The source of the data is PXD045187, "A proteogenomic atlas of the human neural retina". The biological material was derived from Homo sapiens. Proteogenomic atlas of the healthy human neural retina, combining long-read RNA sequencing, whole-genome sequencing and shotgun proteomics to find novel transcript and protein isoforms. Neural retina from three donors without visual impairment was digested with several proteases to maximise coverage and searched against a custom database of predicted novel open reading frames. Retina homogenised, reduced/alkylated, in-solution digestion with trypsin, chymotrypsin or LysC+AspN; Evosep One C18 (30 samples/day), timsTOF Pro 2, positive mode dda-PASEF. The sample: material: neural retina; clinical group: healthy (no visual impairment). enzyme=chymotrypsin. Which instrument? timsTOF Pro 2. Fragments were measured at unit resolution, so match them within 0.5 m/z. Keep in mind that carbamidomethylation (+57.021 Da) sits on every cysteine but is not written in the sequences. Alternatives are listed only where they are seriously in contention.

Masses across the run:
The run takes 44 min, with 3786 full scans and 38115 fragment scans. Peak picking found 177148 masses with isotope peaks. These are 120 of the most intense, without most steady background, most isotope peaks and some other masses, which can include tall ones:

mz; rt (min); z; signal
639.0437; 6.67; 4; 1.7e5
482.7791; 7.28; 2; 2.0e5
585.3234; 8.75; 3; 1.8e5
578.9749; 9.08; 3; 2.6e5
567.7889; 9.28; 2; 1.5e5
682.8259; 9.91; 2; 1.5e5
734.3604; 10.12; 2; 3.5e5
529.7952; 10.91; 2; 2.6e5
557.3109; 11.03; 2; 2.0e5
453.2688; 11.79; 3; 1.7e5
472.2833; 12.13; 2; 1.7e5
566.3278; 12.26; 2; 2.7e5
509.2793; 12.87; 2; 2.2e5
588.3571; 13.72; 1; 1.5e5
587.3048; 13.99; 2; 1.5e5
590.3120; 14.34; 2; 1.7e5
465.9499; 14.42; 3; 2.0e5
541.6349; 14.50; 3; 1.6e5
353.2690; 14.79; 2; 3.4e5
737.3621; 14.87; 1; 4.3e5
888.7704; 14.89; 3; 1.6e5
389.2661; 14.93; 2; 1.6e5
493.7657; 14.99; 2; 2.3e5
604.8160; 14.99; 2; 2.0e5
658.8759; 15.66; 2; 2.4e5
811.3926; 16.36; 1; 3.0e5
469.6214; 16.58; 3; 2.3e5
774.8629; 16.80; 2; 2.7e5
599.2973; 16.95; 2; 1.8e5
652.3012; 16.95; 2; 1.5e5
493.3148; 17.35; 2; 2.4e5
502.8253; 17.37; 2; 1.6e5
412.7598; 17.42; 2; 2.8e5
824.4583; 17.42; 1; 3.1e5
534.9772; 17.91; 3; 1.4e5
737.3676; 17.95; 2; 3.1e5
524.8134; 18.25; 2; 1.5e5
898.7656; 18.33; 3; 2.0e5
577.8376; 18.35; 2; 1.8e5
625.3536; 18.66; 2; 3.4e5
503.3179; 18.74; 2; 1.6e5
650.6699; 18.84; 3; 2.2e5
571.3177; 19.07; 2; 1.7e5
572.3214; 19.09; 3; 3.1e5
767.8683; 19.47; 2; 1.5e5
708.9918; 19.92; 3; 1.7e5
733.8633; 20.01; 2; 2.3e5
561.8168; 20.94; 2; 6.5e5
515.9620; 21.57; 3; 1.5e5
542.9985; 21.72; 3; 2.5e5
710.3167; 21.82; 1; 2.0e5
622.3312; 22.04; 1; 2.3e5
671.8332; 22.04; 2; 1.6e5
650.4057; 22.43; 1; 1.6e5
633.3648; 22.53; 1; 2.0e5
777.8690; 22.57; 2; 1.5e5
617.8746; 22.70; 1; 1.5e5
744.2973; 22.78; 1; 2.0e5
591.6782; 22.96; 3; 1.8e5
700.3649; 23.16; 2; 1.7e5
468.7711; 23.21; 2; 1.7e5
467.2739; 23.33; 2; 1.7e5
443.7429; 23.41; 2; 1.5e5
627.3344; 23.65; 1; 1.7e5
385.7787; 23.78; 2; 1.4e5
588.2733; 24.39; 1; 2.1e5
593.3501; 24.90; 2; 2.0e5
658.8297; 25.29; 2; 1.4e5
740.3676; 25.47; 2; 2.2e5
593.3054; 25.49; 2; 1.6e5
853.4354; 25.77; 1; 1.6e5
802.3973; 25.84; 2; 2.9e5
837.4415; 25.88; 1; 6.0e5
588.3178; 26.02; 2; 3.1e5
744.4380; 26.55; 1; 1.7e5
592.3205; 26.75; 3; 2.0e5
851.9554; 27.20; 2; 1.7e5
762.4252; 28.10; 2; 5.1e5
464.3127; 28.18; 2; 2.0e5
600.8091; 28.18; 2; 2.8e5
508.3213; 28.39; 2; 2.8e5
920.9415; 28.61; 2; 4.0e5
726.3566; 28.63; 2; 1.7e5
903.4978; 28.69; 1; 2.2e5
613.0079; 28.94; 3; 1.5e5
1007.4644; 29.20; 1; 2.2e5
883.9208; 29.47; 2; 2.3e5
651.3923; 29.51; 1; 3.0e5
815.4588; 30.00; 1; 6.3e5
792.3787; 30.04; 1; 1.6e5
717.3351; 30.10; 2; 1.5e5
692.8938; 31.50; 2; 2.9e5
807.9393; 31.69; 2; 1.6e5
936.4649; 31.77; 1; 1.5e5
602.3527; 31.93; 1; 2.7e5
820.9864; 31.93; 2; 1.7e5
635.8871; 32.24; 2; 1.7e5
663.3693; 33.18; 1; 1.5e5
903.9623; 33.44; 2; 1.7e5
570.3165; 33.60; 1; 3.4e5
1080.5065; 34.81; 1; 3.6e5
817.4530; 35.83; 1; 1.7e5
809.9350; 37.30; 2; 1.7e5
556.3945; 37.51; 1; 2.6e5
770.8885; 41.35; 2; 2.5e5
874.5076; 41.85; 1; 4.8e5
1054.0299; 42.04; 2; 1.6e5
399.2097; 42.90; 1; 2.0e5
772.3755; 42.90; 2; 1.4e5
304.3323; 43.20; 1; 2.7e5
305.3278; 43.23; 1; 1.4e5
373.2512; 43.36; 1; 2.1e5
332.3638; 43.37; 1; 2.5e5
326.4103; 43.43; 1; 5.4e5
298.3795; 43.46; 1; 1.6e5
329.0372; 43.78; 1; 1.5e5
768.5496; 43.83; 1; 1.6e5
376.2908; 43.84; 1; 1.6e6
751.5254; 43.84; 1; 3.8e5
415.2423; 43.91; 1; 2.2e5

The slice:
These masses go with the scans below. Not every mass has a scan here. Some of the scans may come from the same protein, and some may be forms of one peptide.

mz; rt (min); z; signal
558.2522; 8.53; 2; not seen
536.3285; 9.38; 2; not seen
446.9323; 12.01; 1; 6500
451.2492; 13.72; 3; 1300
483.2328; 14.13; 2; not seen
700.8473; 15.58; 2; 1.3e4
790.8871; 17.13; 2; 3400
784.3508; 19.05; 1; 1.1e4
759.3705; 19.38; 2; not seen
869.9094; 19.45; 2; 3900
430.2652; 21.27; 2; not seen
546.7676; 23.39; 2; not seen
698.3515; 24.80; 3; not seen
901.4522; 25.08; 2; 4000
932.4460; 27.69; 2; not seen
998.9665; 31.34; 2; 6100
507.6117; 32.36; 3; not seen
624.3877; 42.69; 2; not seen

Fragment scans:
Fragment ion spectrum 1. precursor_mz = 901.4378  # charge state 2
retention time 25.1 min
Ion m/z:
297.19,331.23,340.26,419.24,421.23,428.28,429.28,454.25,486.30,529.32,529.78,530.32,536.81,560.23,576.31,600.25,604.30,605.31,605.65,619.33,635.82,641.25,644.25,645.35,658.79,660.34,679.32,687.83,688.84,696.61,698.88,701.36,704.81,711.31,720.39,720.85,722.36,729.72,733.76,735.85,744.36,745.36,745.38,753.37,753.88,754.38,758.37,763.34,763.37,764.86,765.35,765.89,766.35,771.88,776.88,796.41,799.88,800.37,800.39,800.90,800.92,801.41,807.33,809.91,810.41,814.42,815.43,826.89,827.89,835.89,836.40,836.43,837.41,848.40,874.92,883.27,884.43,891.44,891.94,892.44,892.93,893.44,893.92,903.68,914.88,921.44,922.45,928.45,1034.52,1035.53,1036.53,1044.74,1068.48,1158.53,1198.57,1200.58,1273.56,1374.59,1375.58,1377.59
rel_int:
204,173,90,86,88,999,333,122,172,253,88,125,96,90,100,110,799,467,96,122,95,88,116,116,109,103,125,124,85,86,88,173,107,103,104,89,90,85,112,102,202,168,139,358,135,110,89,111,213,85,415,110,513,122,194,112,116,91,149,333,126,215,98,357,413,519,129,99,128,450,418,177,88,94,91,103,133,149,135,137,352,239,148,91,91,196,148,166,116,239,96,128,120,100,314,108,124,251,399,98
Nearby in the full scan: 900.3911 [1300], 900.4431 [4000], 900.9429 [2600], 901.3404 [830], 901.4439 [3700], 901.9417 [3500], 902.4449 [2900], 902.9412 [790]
Proposed peptide: RFDGQPINETDTPAQL (99%)
Interpreted peaks: 331.23 is y3+, 419.24 is b3+, 428.28 is y4+, 429.28 is y4+ 13C, 529.32 is y5+, 576.31 is a5+, 604.30 is b5+, 644.25 is y6+, 701.36 is b6+, 745.36 is y7+, 796.41 is b7-H2O+, 814.42 is b7+, 815.43 is b7+ 13C, 835.89 is b15++, 892.93 is p-H2O++, 928.45 is b8+, 1158.53 is b10+, 1198.57 is y11+, 1273.56 is b11+, 1374.59 is b12+

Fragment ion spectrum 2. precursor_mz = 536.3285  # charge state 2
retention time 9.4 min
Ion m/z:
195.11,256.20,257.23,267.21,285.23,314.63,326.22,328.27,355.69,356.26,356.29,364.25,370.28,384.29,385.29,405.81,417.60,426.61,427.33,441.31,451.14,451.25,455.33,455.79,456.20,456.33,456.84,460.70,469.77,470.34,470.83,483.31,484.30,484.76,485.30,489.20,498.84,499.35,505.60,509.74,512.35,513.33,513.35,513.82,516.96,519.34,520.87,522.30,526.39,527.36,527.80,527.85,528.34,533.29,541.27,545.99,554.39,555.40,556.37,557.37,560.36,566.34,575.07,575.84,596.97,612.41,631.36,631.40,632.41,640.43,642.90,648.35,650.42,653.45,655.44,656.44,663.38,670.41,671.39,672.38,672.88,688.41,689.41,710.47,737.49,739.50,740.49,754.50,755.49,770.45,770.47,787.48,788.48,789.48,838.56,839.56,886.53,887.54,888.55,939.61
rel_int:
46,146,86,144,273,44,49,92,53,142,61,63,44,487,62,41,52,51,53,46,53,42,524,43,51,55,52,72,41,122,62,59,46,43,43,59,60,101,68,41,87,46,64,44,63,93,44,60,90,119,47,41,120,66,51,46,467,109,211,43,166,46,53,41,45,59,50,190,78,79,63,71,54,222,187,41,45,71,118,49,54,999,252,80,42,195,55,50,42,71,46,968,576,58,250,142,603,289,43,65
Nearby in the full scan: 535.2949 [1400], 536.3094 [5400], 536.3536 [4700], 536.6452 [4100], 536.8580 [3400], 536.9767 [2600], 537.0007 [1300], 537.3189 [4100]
Proposed peptide: GKVVGAKVVTN (99%)
Interpreted peaks: 267.21 is b3-H2O+, 285.23 is b3+, 356.26 is a4+, 384.29 is b4+, 385.29 is b4+ 13C, 441.31 is b5+, 470.34 is b10++, 512.35 is b6+, 527.36 is p-H2O++, 560.36 is y5+, 631.40 is y6+, 632.41 is y6+ 13C, 640.43 is b7+, 670.41 is y7-H2O+, 671.39 is y7-NH3+, 672.38 is y7-NH3+ 13C, 688.41 is y7+, 689.41 is y7+ 13C, 739.50 is b8+, 740.49 is b8+ 13C, 770.45 is y8-NH3+, 787.48 is y8+, 788.48 is y8+ 13C, 838.56 is b9+, 839.56 is b9+ 13C, 886.53 is y9+, 887.54 is y9+ 13C, 939.61 is b10+

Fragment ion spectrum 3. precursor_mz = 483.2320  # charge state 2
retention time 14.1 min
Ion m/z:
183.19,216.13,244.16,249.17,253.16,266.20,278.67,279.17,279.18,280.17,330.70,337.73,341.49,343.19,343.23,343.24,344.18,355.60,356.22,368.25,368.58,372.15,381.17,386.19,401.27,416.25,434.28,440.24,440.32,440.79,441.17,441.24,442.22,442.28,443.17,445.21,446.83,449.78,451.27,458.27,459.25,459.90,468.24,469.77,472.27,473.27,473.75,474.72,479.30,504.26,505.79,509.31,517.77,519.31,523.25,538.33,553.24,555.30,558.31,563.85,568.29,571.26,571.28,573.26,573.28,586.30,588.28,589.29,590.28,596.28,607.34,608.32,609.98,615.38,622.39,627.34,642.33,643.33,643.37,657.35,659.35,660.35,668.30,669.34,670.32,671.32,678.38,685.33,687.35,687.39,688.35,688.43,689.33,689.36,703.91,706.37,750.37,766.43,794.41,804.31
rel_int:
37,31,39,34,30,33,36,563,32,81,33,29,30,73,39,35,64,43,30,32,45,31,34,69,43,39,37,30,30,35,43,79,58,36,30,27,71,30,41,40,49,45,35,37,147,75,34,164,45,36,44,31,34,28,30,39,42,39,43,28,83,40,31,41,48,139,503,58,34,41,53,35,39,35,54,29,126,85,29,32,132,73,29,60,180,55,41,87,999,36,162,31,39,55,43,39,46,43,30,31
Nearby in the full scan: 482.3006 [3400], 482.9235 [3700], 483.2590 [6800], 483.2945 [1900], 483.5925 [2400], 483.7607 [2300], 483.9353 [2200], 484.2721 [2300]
Proposed peptide: TNKDEVPY (99%)
Interpreted peaks: 216.13 is b2+, 279.17 is y2+, 441.24 is b4-H2O+, 459.25 is b4+, 588.28 is b5+, 589.29 is b5+ 13C, 659.35 is a6+, 669.34 is b6-H2O+, 670.32 is b6-NH3+, 671.32 is b6-NH3+ 13C, 687.35 is b6+, 750.37 is y6+, 766.43 is b7-H2O+

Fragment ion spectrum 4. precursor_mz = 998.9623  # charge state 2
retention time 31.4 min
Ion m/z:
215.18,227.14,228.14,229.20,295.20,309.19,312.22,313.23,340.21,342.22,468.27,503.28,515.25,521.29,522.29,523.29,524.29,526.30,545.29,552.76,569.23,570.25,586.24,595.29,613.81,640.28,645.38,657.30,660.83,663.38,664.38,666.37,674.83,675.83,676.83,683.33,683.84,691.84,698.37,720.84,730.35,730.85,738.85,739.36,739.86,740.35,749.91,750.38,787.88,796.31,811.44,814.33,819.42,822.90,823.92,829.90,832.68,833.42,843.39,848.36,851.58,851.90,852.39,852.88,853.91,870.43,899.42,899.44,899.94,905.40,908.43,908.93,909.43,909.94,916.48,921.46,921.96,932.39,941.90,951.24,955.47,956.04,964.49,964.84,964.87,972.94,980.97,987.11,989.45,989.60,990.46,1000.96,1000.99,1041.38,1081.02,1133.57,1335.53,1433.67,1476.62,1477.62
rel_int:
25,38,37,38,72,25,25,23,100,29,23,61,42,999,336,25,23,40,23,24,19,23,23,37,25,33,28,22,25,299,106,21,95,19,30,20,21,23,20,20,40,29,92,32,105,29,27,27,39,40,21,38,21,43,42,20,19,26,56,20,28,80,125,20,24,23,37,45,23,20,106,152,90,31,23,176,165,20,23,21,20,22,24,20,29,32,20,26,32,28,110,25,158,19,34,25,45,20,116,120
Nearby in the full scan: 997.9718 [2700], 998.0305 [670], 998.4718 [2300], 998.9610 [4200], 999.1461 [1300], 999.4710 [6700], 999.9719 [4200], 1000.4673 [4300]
Proposed peptide: unidentified

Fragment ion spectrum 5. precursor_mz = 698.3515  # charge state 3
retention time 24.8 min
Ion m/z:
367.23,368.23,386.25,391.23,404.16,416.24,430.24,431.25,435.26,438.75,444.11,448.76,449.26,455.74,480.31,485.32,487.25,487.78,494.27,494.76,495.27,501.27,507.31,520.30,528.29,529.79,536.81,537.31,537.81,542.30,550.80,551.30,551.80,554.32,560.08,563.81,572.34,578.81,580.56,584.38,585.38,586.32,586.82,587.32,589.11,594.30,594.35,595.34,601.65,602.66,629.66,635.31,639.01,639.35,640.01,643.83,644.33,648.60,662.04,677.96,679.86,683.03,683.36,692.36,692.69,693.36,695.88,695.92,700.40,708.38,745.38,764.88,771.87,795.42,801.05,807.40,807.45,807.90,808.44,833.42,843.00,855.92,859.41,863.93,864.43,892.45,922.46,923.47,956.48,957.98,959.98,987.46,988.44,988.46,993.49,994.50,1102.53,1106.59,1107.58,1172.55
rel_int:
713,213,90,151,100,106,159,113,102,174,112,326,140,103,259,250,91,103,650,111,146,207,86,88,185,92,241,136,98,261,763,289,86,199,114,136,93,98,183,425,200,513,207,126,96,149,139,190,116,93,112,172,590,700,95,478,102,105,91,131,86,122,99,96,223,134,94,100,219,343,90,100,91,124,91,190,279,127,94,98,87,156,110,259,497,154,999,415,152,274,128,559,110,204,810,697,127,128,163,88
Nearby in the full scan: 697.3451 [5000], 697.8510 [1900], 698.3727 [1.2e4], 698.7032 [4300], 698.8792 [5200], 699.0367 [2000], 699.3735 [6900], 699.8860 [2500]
Proposed peptide: TRQVVDCQLADVNNIGKY (99%)
Interpreted peaks: 367.23 is y3+, 386.25 is b3+, 430.24 is b7++, 480.31 is y4+, 485.32 is b4+, 494.27 is b8++, 550.80 is b9++, 584.38 is b5+, 585.38 is b5+ 13C, 586.32 is b10++, 594.30 is y5+, 643.83 is b11++, 693.36 is b12++, 708.38 is y6+, 807.45 is y7+, 859.41 is b7+, 864.43 is b15++, 892.45 is b16++, 922.46 is y8+, 923.47 is y8+ 13C, 956.48 is b17++, 987.46 is b8+, 988.44 is b8+ 13C, 993.49 is y9+, 1106.59 is y10+

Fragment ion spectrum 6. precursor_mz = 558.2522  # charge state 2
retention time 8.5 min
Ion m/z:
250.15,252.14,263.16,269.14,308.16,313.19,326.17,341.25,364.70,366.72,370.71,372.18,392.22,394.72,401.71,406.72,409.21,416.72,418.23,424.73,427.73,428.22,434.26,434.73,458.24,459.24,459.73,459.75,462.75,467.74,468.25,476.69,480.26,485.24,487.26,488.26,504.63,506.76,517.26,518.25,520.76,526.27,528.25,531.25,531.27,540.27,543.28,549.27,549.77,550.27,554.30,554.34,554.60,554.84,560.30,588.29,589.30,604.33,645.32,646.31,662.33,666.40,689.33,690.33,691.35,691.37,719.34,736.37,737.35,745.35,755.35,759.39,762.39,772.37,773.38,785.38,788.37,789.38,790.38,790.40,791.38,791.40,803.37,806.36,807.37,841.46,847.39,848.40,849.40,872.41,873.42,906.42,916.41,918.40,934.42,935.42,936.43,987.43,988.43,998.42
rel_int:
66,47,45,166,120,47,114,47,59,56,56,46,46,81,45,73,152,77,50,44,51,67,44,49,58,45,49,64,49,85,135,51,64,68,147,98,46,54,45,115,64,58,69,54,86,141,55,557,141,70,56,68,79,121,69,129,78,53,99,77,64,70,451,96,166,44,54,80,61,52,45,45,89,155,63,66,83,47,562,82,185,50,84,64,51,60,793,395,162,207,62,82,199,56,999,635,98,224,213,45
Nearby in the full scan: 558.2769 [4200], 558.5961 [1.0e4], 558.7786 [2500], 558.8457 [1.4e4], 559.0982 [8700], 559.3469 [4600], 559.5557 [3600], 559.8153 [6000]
Proposed peptide: GADSRTTTGSY (99%)
Interpreted peaks: 269.14 is y2+, 308.16 is y3-H2O+, 313.19 is b4-H2O+, 326.17 is y3+, 409.21 is y4-H2O+, 467.74 is b10++, 487.26 is b5+, 528.25 is y5+, 549.27 is p-H2O++, 560.30 is a6+, 588.29 is b6+, 689.33 is b7+, 690.33 is b7+ 13C, 762.39 is a8+, 772.37 is b8-H2O+, 785.38 is y7+, 790.38 is b8+, 847.39 is b9+, 848.40 is b9+ 13C, 872.41 is y8+, 873.42 is y8+ 13C, 906.42 is a10+, 916.41 is b10-H2O+, 934.42 is b10+, 935.42 is b10+ 13C, 987.43 is y9+

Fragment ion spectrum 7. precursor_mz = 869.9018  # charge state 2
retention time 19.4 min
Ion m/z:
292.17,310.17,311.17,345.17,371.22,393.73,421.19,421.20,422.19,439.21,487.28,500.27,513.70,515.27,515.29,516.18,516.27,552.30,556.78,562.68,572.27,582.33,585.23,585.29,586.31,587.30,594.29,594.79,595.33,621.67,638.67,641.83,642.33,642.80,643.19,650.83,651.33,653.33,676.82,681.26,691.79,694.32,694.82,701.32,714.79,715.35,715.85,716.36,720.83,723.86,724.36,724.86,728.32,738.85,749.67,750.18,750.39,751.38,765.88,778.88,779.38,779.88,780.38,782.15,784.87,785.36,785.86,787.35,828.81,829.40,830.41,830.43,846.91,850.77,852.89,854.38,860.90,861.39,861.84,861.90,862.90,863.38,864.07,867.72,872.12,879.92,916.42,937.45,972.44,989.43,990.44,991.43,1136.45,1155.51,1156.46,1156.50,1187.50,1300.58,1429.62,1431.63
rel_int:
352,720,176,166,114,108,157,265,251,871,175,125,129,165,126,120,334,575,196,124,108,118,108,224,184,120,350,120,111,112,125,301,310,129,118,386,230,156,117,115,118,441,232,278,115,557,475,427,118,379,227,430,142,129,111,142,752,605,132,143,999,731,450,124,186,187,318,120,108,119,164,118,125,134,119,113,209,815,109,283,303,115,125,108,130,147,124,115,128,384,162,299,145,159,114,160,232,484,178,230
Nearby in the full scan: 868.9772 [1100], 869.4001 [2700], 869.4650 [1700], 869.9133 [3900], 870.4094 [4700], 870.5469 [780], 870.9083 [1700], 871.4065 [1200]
Proposed peptide: AVSQEADKCPTLEQY (99%)
Interpreted peaks: 292.17 is y2-H2O+, 310.17 is y2+, 421.20 is y3-H2O+, 439.21 is y3+, 487.28 is a5+, 515.27 is b5+, 552.30 is y4+, 586.31 is b6+, 594.29 is b11++, 650.83 is b12++, 653.33 is y5+, 701.32 is b7+, 715.35 is b13++, 750.39 is y6+, 779.38 is b14++, 784.87 is y13++, 829.40 is b8+, 861.39 is p-H2O++, 972.44 is b9-NH3+, 989.43 is b9+, 990.44 is b9+ 13C, 1187.50 is b11+, 1300.58 is b12+, 1429.62 is b13+

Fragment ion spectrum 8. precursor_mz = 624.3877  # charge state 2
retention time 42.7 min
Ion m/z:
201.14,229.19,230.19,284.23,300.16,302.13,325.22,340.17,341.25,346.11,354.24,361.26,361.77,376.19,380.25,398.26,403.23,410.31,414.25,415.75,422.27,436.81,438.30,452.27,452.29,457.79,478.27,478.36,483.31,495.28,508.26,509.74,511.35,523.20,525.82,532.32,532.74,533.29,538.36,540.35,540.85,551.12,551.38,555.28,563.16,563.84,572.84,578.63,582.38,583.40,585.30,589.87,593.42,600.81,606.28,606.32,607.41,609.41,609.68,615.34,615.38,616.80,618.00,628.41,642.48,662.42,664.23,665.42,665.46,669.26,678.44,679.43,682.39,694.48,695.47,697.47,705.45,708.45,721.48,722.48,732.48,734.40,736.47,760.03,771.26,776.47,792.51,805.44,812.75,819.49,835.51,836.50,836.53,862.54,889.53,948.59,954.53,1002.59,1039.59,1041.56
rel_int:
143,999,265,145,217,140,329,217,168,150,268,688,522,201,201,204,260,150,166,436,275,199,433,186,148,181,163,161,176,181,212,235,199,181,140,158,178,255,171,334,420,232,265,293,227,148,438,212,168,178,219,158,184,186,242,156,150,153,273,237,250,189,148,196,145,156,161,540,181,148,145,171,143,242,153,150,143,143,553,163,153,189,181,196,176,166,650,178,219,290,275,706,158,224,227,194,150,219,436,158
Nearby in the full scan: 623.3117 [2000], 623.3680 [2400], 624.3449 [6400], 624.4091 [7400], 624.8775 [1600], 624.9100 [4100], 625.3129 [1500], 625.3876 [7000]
Proposed peptide: LNLPINIIGLAP (55%) or NLPINIIGLAPL (5%)
Interpreted peaks, taking the likeliest candidate: 300.16 is y3+, 410.31 is a4+, 438.30 is b4+, 452.27 is y5-H2O+, 533.29 is b5-H2O+, 551.38 is b5+, 583.40 is y6+, 615.38 is p-H2O++, 665.42 is b6+, 697.47 is y7+, 948.59 is b9+

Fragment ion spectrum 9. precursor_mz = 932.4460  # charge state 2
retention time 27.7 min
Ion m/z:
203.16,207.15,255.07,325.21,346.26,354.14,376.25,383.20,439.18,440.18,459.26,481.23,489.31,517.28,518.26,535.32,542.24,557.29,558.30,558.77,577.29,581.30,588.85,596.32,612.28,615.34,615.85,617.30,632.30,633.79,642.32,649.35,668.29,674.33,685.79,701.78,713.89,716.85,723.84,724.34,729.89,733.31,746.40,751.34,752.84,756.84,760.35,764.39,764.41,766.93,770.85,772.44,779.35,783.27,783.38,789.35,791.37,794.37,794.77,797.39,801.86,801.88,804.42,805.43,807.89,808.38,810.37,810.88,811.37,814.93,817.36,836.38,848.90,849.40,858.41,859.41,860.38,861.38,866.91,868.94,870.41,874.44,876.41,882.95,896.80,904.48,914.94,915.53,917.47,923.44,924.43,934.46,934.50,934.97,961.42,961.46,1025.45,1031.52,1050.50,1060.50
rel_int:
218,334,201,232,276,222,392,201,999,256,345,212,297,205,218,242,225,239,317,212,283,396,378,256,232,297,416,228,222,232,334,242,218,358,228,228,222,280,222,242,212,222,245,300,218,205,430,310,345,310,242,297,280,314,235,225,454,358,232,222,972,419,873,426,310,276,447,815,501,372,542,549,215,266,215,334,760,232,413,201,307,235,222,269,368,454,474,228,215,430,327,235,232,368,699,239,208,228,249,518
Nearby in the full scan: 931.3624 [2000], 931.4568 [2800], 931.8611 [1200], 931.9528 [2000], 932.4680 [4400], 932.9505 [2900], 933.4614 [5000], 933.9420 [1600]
Proposed peptide: MVDKDGDVTVTNDGATIL (99%)
Interpreted peaks: 203.16 is a2+, 346.26 is y3+, 733.31 is a7+, 804.42 is y8+, 805.43 is y8+ 13C, 817.36 is y16++, 860.38 is b8+, 861.38 is b8+ 13C, 866.91 is y17++ or b17++, 923.44 is p-H2O++, 961.42 is b9+, 1060.50 is b10+

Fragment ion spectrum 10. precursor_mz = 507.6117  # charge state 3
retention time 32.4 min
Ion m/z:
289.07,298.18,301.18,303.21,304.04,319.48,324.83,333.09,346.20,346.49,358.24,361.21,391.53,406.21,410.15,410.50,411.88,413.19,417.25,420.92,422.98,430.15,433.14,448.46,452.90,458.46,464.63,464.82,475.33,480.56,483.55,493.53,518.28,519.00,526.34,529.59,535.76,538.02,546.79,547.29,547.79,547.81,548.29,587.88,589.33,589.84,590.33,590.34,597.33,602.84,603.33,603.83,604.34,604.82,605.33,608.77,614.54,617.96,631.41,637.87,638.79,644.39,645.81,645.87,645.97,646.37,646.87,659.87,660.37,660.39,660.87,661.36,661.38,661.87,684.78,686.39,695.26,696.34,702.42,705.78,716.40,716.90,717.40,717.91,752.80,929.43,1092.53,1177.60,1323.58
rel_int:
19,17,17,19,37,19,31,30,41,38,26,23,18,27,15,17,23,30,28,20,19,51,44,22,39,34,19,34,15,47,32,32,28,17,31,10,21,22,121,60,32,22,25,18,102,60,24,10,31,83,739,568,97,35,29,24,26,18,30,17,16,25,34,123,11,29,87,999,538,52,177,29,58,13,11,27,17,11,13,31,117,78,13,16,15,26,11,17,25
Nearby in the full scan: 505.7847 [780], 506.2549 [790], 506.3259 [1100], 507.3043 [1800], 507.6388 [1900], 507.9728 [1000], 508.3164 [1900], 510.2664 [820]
Proposed peptide: RYREDLMAGIIIA (99%)
Interpreted peaks: 417.25 is b6++, 518.28 is b8++, 546.79 is b9++, 603.33 is b10++, 659.87 is b11++, 716.40 is b12++

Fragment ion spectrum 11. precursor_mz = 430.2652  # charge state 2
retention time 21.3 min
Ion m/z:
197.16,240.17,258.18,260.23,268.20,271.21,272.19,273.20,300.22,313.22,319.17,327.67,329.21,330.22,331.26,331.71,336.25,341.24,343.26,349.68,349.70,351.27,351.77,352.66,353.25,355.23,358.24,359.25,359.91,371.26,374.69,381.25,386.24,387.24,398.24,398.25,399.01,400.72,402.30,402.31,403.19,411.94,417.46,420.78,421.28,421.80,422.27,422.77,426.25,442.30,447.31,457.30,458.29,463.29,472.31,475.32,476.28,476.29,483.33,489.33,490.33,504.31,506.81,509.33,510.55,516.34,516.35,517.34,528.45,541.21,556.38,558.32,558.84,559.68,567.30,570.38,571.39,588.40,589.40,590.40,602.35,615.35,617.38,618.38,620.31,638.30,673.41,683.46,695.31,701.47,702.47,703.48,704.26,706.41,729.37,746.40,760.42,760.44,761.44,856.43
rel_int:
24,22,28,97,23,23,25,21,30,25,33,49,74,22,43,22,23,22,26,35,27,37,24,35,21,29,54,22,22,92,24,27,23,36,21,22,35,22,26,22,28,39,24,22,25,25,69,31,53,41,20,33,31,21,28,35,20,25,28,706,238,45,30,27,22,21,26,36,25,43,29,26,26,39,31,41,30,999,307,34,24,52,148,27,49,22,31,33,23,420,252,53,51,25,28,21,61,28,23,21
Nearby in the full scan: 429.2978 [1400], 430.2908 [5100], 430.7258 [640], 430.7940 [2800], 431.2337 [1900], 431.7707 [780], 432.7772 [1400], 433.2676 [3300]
Proposed peptide: SAIVSAAKL (99%)
Interpreted peaks: 260.23 is y2+, 272.19 is b3+, 331.26 is y3+, 353.25 is b4-H2O+, 371.26 is b4+, 402.30 is y4+, 489.33 is y5+, 490.33 is y5+ 13C, 570.38 is y6-H2O+, 588.40 is y6+, 589.40 is y6+ 13C, 683.46 is y7-H2O+, 701.47 is y7+, 702.47 is y7+ 13C

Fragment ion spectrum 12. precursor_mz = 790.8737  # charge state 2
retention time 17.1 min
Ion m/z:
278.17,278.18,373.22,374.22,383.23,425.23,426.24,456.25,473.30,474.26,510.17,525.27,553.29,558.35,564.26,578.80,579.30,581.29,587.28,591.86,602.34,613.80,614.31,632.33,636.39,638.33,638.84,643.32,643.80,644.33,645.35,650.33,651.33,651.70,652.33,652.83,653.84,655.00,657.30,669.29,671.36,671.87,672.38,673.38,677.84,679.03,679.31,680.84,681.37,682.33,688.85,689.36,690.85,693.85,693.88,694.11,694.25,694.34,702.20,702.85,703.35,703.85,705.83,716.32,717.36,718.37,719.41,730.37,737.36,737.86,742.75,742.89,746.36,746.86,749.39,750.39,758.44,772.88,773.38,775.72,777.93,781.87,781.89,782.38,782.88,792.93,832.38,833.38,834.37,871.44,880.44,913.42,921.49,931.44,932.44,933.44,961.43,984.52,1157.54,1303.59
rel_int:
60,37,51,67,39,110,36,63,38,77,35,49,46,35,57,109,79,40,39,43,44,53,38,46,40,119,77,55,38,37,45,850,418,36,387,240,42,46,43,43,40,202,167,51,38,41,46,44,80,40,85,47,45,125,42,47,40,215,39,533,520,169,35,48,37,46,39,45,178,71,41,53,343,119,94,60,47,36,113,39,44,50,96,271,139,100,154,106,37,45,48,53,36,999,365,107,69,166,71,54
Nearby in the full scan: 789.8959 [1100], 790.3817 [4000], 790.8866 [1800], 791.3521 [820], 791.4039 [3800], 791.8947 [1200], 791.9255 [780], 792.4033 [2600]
Proposed peptide: SKEKEDDVPQFTSA (99%)
Interpreted peaks: 278.17 is y3+, 425.23 is y4+, 426.24 is y4+ 13C, 456.25 is b4-NH3+, 473.30 is b4+, 553.29 is y5+, 578.80 is b10++, 602.34 is b5+, 632.33 is y6-H2O+, 650.33 is y6+, 651.33 is y6+ 13C, 689.36 is a6+, 702.85 is b12++, 746.36 is b13++, 749.39 is y7+, 781.89 is p-H2O++, 832.38 is b7+, 833.38 is b7+ 13C, 913.42 is b8-H2O+, 931.44 is b8+, 932.44 is b8+ 13C, 961.43 is y9-H2O+, 1303.59 is b11+

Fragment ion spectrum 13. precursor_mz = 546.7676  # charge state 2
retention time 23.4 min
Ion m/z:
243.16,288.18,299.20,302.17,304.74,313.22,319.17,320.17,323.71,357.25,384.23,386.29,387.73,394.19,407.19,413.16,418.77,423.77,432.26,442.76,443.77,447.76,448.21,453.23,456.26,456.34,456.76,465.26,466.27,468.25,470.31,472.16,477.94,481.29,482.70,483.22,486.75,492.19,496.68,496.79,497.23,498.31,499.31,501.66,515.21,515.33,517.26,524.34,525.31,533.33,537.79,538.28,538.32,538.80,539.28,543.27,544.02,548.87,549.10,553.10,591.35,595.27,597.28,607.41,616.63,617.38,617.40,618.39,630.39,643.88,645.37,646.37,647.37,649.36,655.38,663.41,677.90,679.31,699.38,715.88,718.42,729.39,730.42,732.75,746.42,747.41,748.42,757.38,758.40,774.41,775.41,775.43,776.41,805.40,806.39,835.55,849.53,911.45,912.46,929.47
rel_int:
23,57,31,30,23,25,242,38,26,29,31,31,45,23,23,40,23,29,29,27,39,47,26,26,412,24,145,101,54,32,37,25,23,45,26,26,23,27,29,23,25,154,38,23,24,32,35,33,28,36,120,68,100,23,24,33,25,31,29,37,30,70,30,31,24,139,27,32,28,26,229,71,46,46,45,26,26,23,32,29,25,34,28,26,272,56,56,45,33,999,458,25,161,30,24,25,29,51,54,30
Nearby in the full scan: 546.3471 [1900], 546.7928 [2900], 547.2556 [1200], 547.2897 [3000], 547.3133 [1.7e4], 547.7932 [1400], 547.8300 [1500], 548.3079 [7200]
Proposed peptide: RMPLFEHY (99%)
Interpreted peaks: 288.18 is b2+, 319.17 is y2+, 357.25 is a3+, 448.21 is y3+, 456.26 is b7++, 481.29 is b4-NH3+, 498.31 is b4+, 499.31 is b4+ 13C, 537.79 is p-H2O++, 595.27 is y4+, 617.38 is a5+, 645.37 is b5+, 646.37 is b5+ 13C, 746.42 is a6+, 757.38 is b6-NH3+, 774.41 is b6+, 775.41 is b6+ 13C, 805.40 is y6+, 911.45 is b7+

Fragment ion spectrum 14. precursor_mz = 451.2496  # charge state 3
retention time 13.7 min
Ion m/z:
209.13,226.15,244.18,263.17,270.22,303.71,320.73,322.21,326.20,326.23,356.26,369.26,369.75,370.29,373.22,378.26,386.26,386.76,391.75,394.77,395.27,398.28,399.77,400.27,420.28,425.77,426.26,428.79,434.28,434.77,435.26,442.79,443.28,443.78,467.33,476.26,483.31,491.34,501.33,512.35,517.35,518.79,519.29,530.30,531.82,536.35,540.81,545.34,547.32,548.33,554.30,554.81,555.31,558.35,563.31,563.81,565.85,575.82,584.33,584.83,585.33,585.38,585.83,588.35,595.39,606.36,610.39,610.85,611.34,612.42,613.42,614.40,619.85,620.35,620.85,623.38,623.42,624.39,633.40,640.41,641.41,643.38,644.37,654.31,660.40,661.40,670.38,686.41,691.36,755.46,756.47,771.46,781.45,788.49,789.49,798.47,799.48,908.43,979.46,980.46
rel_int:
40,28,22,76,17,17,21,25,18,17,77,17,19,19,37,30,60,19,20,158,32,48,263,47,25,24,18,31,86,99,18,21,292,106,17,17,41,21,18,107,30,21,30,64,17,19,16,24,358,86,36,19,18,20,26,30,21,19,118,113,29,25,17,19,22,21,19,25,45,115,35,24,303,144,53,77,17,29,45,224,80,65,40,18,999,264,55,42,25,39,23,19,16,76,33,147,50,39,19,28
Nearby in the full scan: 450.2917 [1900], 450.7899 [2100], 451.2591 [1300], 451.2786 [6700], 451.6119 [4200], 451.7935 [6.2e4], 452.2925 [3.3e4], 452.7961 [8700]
Proposed peptide: unidentified

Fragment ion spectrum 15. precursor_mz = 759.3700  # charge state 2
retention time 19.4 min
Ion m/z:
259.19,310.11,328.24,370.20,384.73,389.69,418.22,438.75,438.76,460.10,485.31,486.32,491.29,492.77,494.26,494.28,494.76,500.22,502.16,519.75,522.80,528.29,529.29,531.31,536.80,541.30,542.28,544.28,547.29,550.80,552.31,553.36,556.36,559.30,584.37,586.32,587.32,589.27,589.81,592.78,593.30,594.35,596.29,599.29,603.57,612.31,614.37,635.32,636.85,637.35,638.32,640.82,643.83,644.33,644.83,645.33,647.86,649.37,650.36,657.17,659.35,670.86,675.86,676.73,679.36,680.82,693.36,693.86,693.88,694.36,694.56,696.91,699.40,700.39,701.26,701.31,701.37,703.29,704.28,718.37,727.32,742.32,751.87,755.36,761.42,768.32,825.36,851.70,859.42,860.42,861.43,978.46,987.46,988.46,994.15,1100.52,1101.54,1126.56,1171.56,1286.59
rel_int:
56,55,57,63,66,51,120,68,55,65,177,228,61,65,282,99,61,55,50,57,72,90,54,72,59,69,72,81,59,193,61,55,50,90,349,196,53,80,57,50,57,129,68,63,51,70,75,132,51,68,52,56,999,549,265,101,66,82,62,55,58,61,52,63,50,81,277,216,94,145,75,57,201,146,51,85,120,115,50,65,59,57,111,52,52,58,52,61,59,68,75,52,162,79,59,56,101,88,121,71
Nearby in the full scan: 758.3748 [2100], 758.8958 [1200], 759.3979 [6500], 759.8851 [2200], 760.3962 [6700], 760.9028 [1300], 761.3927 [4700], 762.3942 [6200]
Against scan 5, the neutral mass is about 575.31 Da lighter. The peaks in common include scan 5's b5+, b7+, b8+, b8++, b9++, b10++, b11++ and b12++. Shifted by that mass: that scan's y9+ to 418.22 (y4+ here), y10+ to 531.31 (y5+ here).
Proposed peptide: TRQVVDCQLADVN (99%)
Interpreted peaks: 418.22 is y4+, 485.31 is b4+, 494.26 is b8++, 531.31 is y5+, 550.80 is b9++, 556.36 is a5+, 584.37 is b5+, 586.32 is b10++, 643.83 is b11++, 659.35 is y6+, 693.36 is b12++, 699.40 is b6+, 859.42 is b7+, 987.46 is b8+, 988.46 is b8+ 13C, 1100.52 is b9+, 1171.56 is b10+, 1286.59 is b11+

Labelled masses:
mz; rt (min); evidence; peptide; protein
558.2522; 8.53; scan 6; GADSRTTTGSY; PSMB6
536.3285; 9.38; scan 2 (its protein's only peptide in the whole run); GKVVGAKVVTN; SAFB (or a close relative) (rests on one peptide)
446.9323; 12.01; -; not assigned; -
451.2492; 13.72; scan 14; not assigned; -
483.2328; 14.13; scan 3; TNKDEVPY; LAP3
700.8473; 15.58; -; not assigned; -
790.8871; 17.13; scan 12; SKEKEDDVPQFTSA; LAP3
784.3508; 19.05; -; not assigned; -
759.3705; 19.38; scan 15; TRQVVDCQLADVN; LAP3
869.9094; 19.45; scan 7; AVSQEADKCPTLEQY; CCT5
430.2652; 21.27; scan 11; SAIVSAAKL; LAP3
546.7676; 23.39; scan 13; RMPLFEHY; LAP3
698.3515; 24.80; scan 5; TRQVVDCQLADVNNIGKY; LAP3
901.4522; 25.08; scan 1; RFDGQPINETDTPAQL; SUMO3 (or a close relative)
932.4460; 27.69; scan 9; MVDKDGDVTVTNDGATIL; CCT5
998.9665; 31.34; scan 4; not assigned; -
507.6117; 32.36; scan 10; RYREDLMAGIIIA; PSMB6
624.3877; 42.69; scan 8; LNLPINIIGLAP (uncertain); -

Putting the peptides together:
- Scans 3, 5, 11, 12, 13 and 15: 6 peptides of Cytosol aminopeptidase (LAP3, P28838). These scans cover residues 42-55, 314-322, 431-456 and 487-494 of its 519 residues.
- Scans 6 and 10: 2 peptides of Proteasome subunit beta type-6 (PSMB6, P28072). These scans cover residues 49-59 and 123-135 of its 239 residues.
- Scans 7 and 9: 2 peptides of T-complex protein 1 subunit epsilon (CCT5, P48643). These scans cover residues 61-78 and 432-446 of its 541 residues.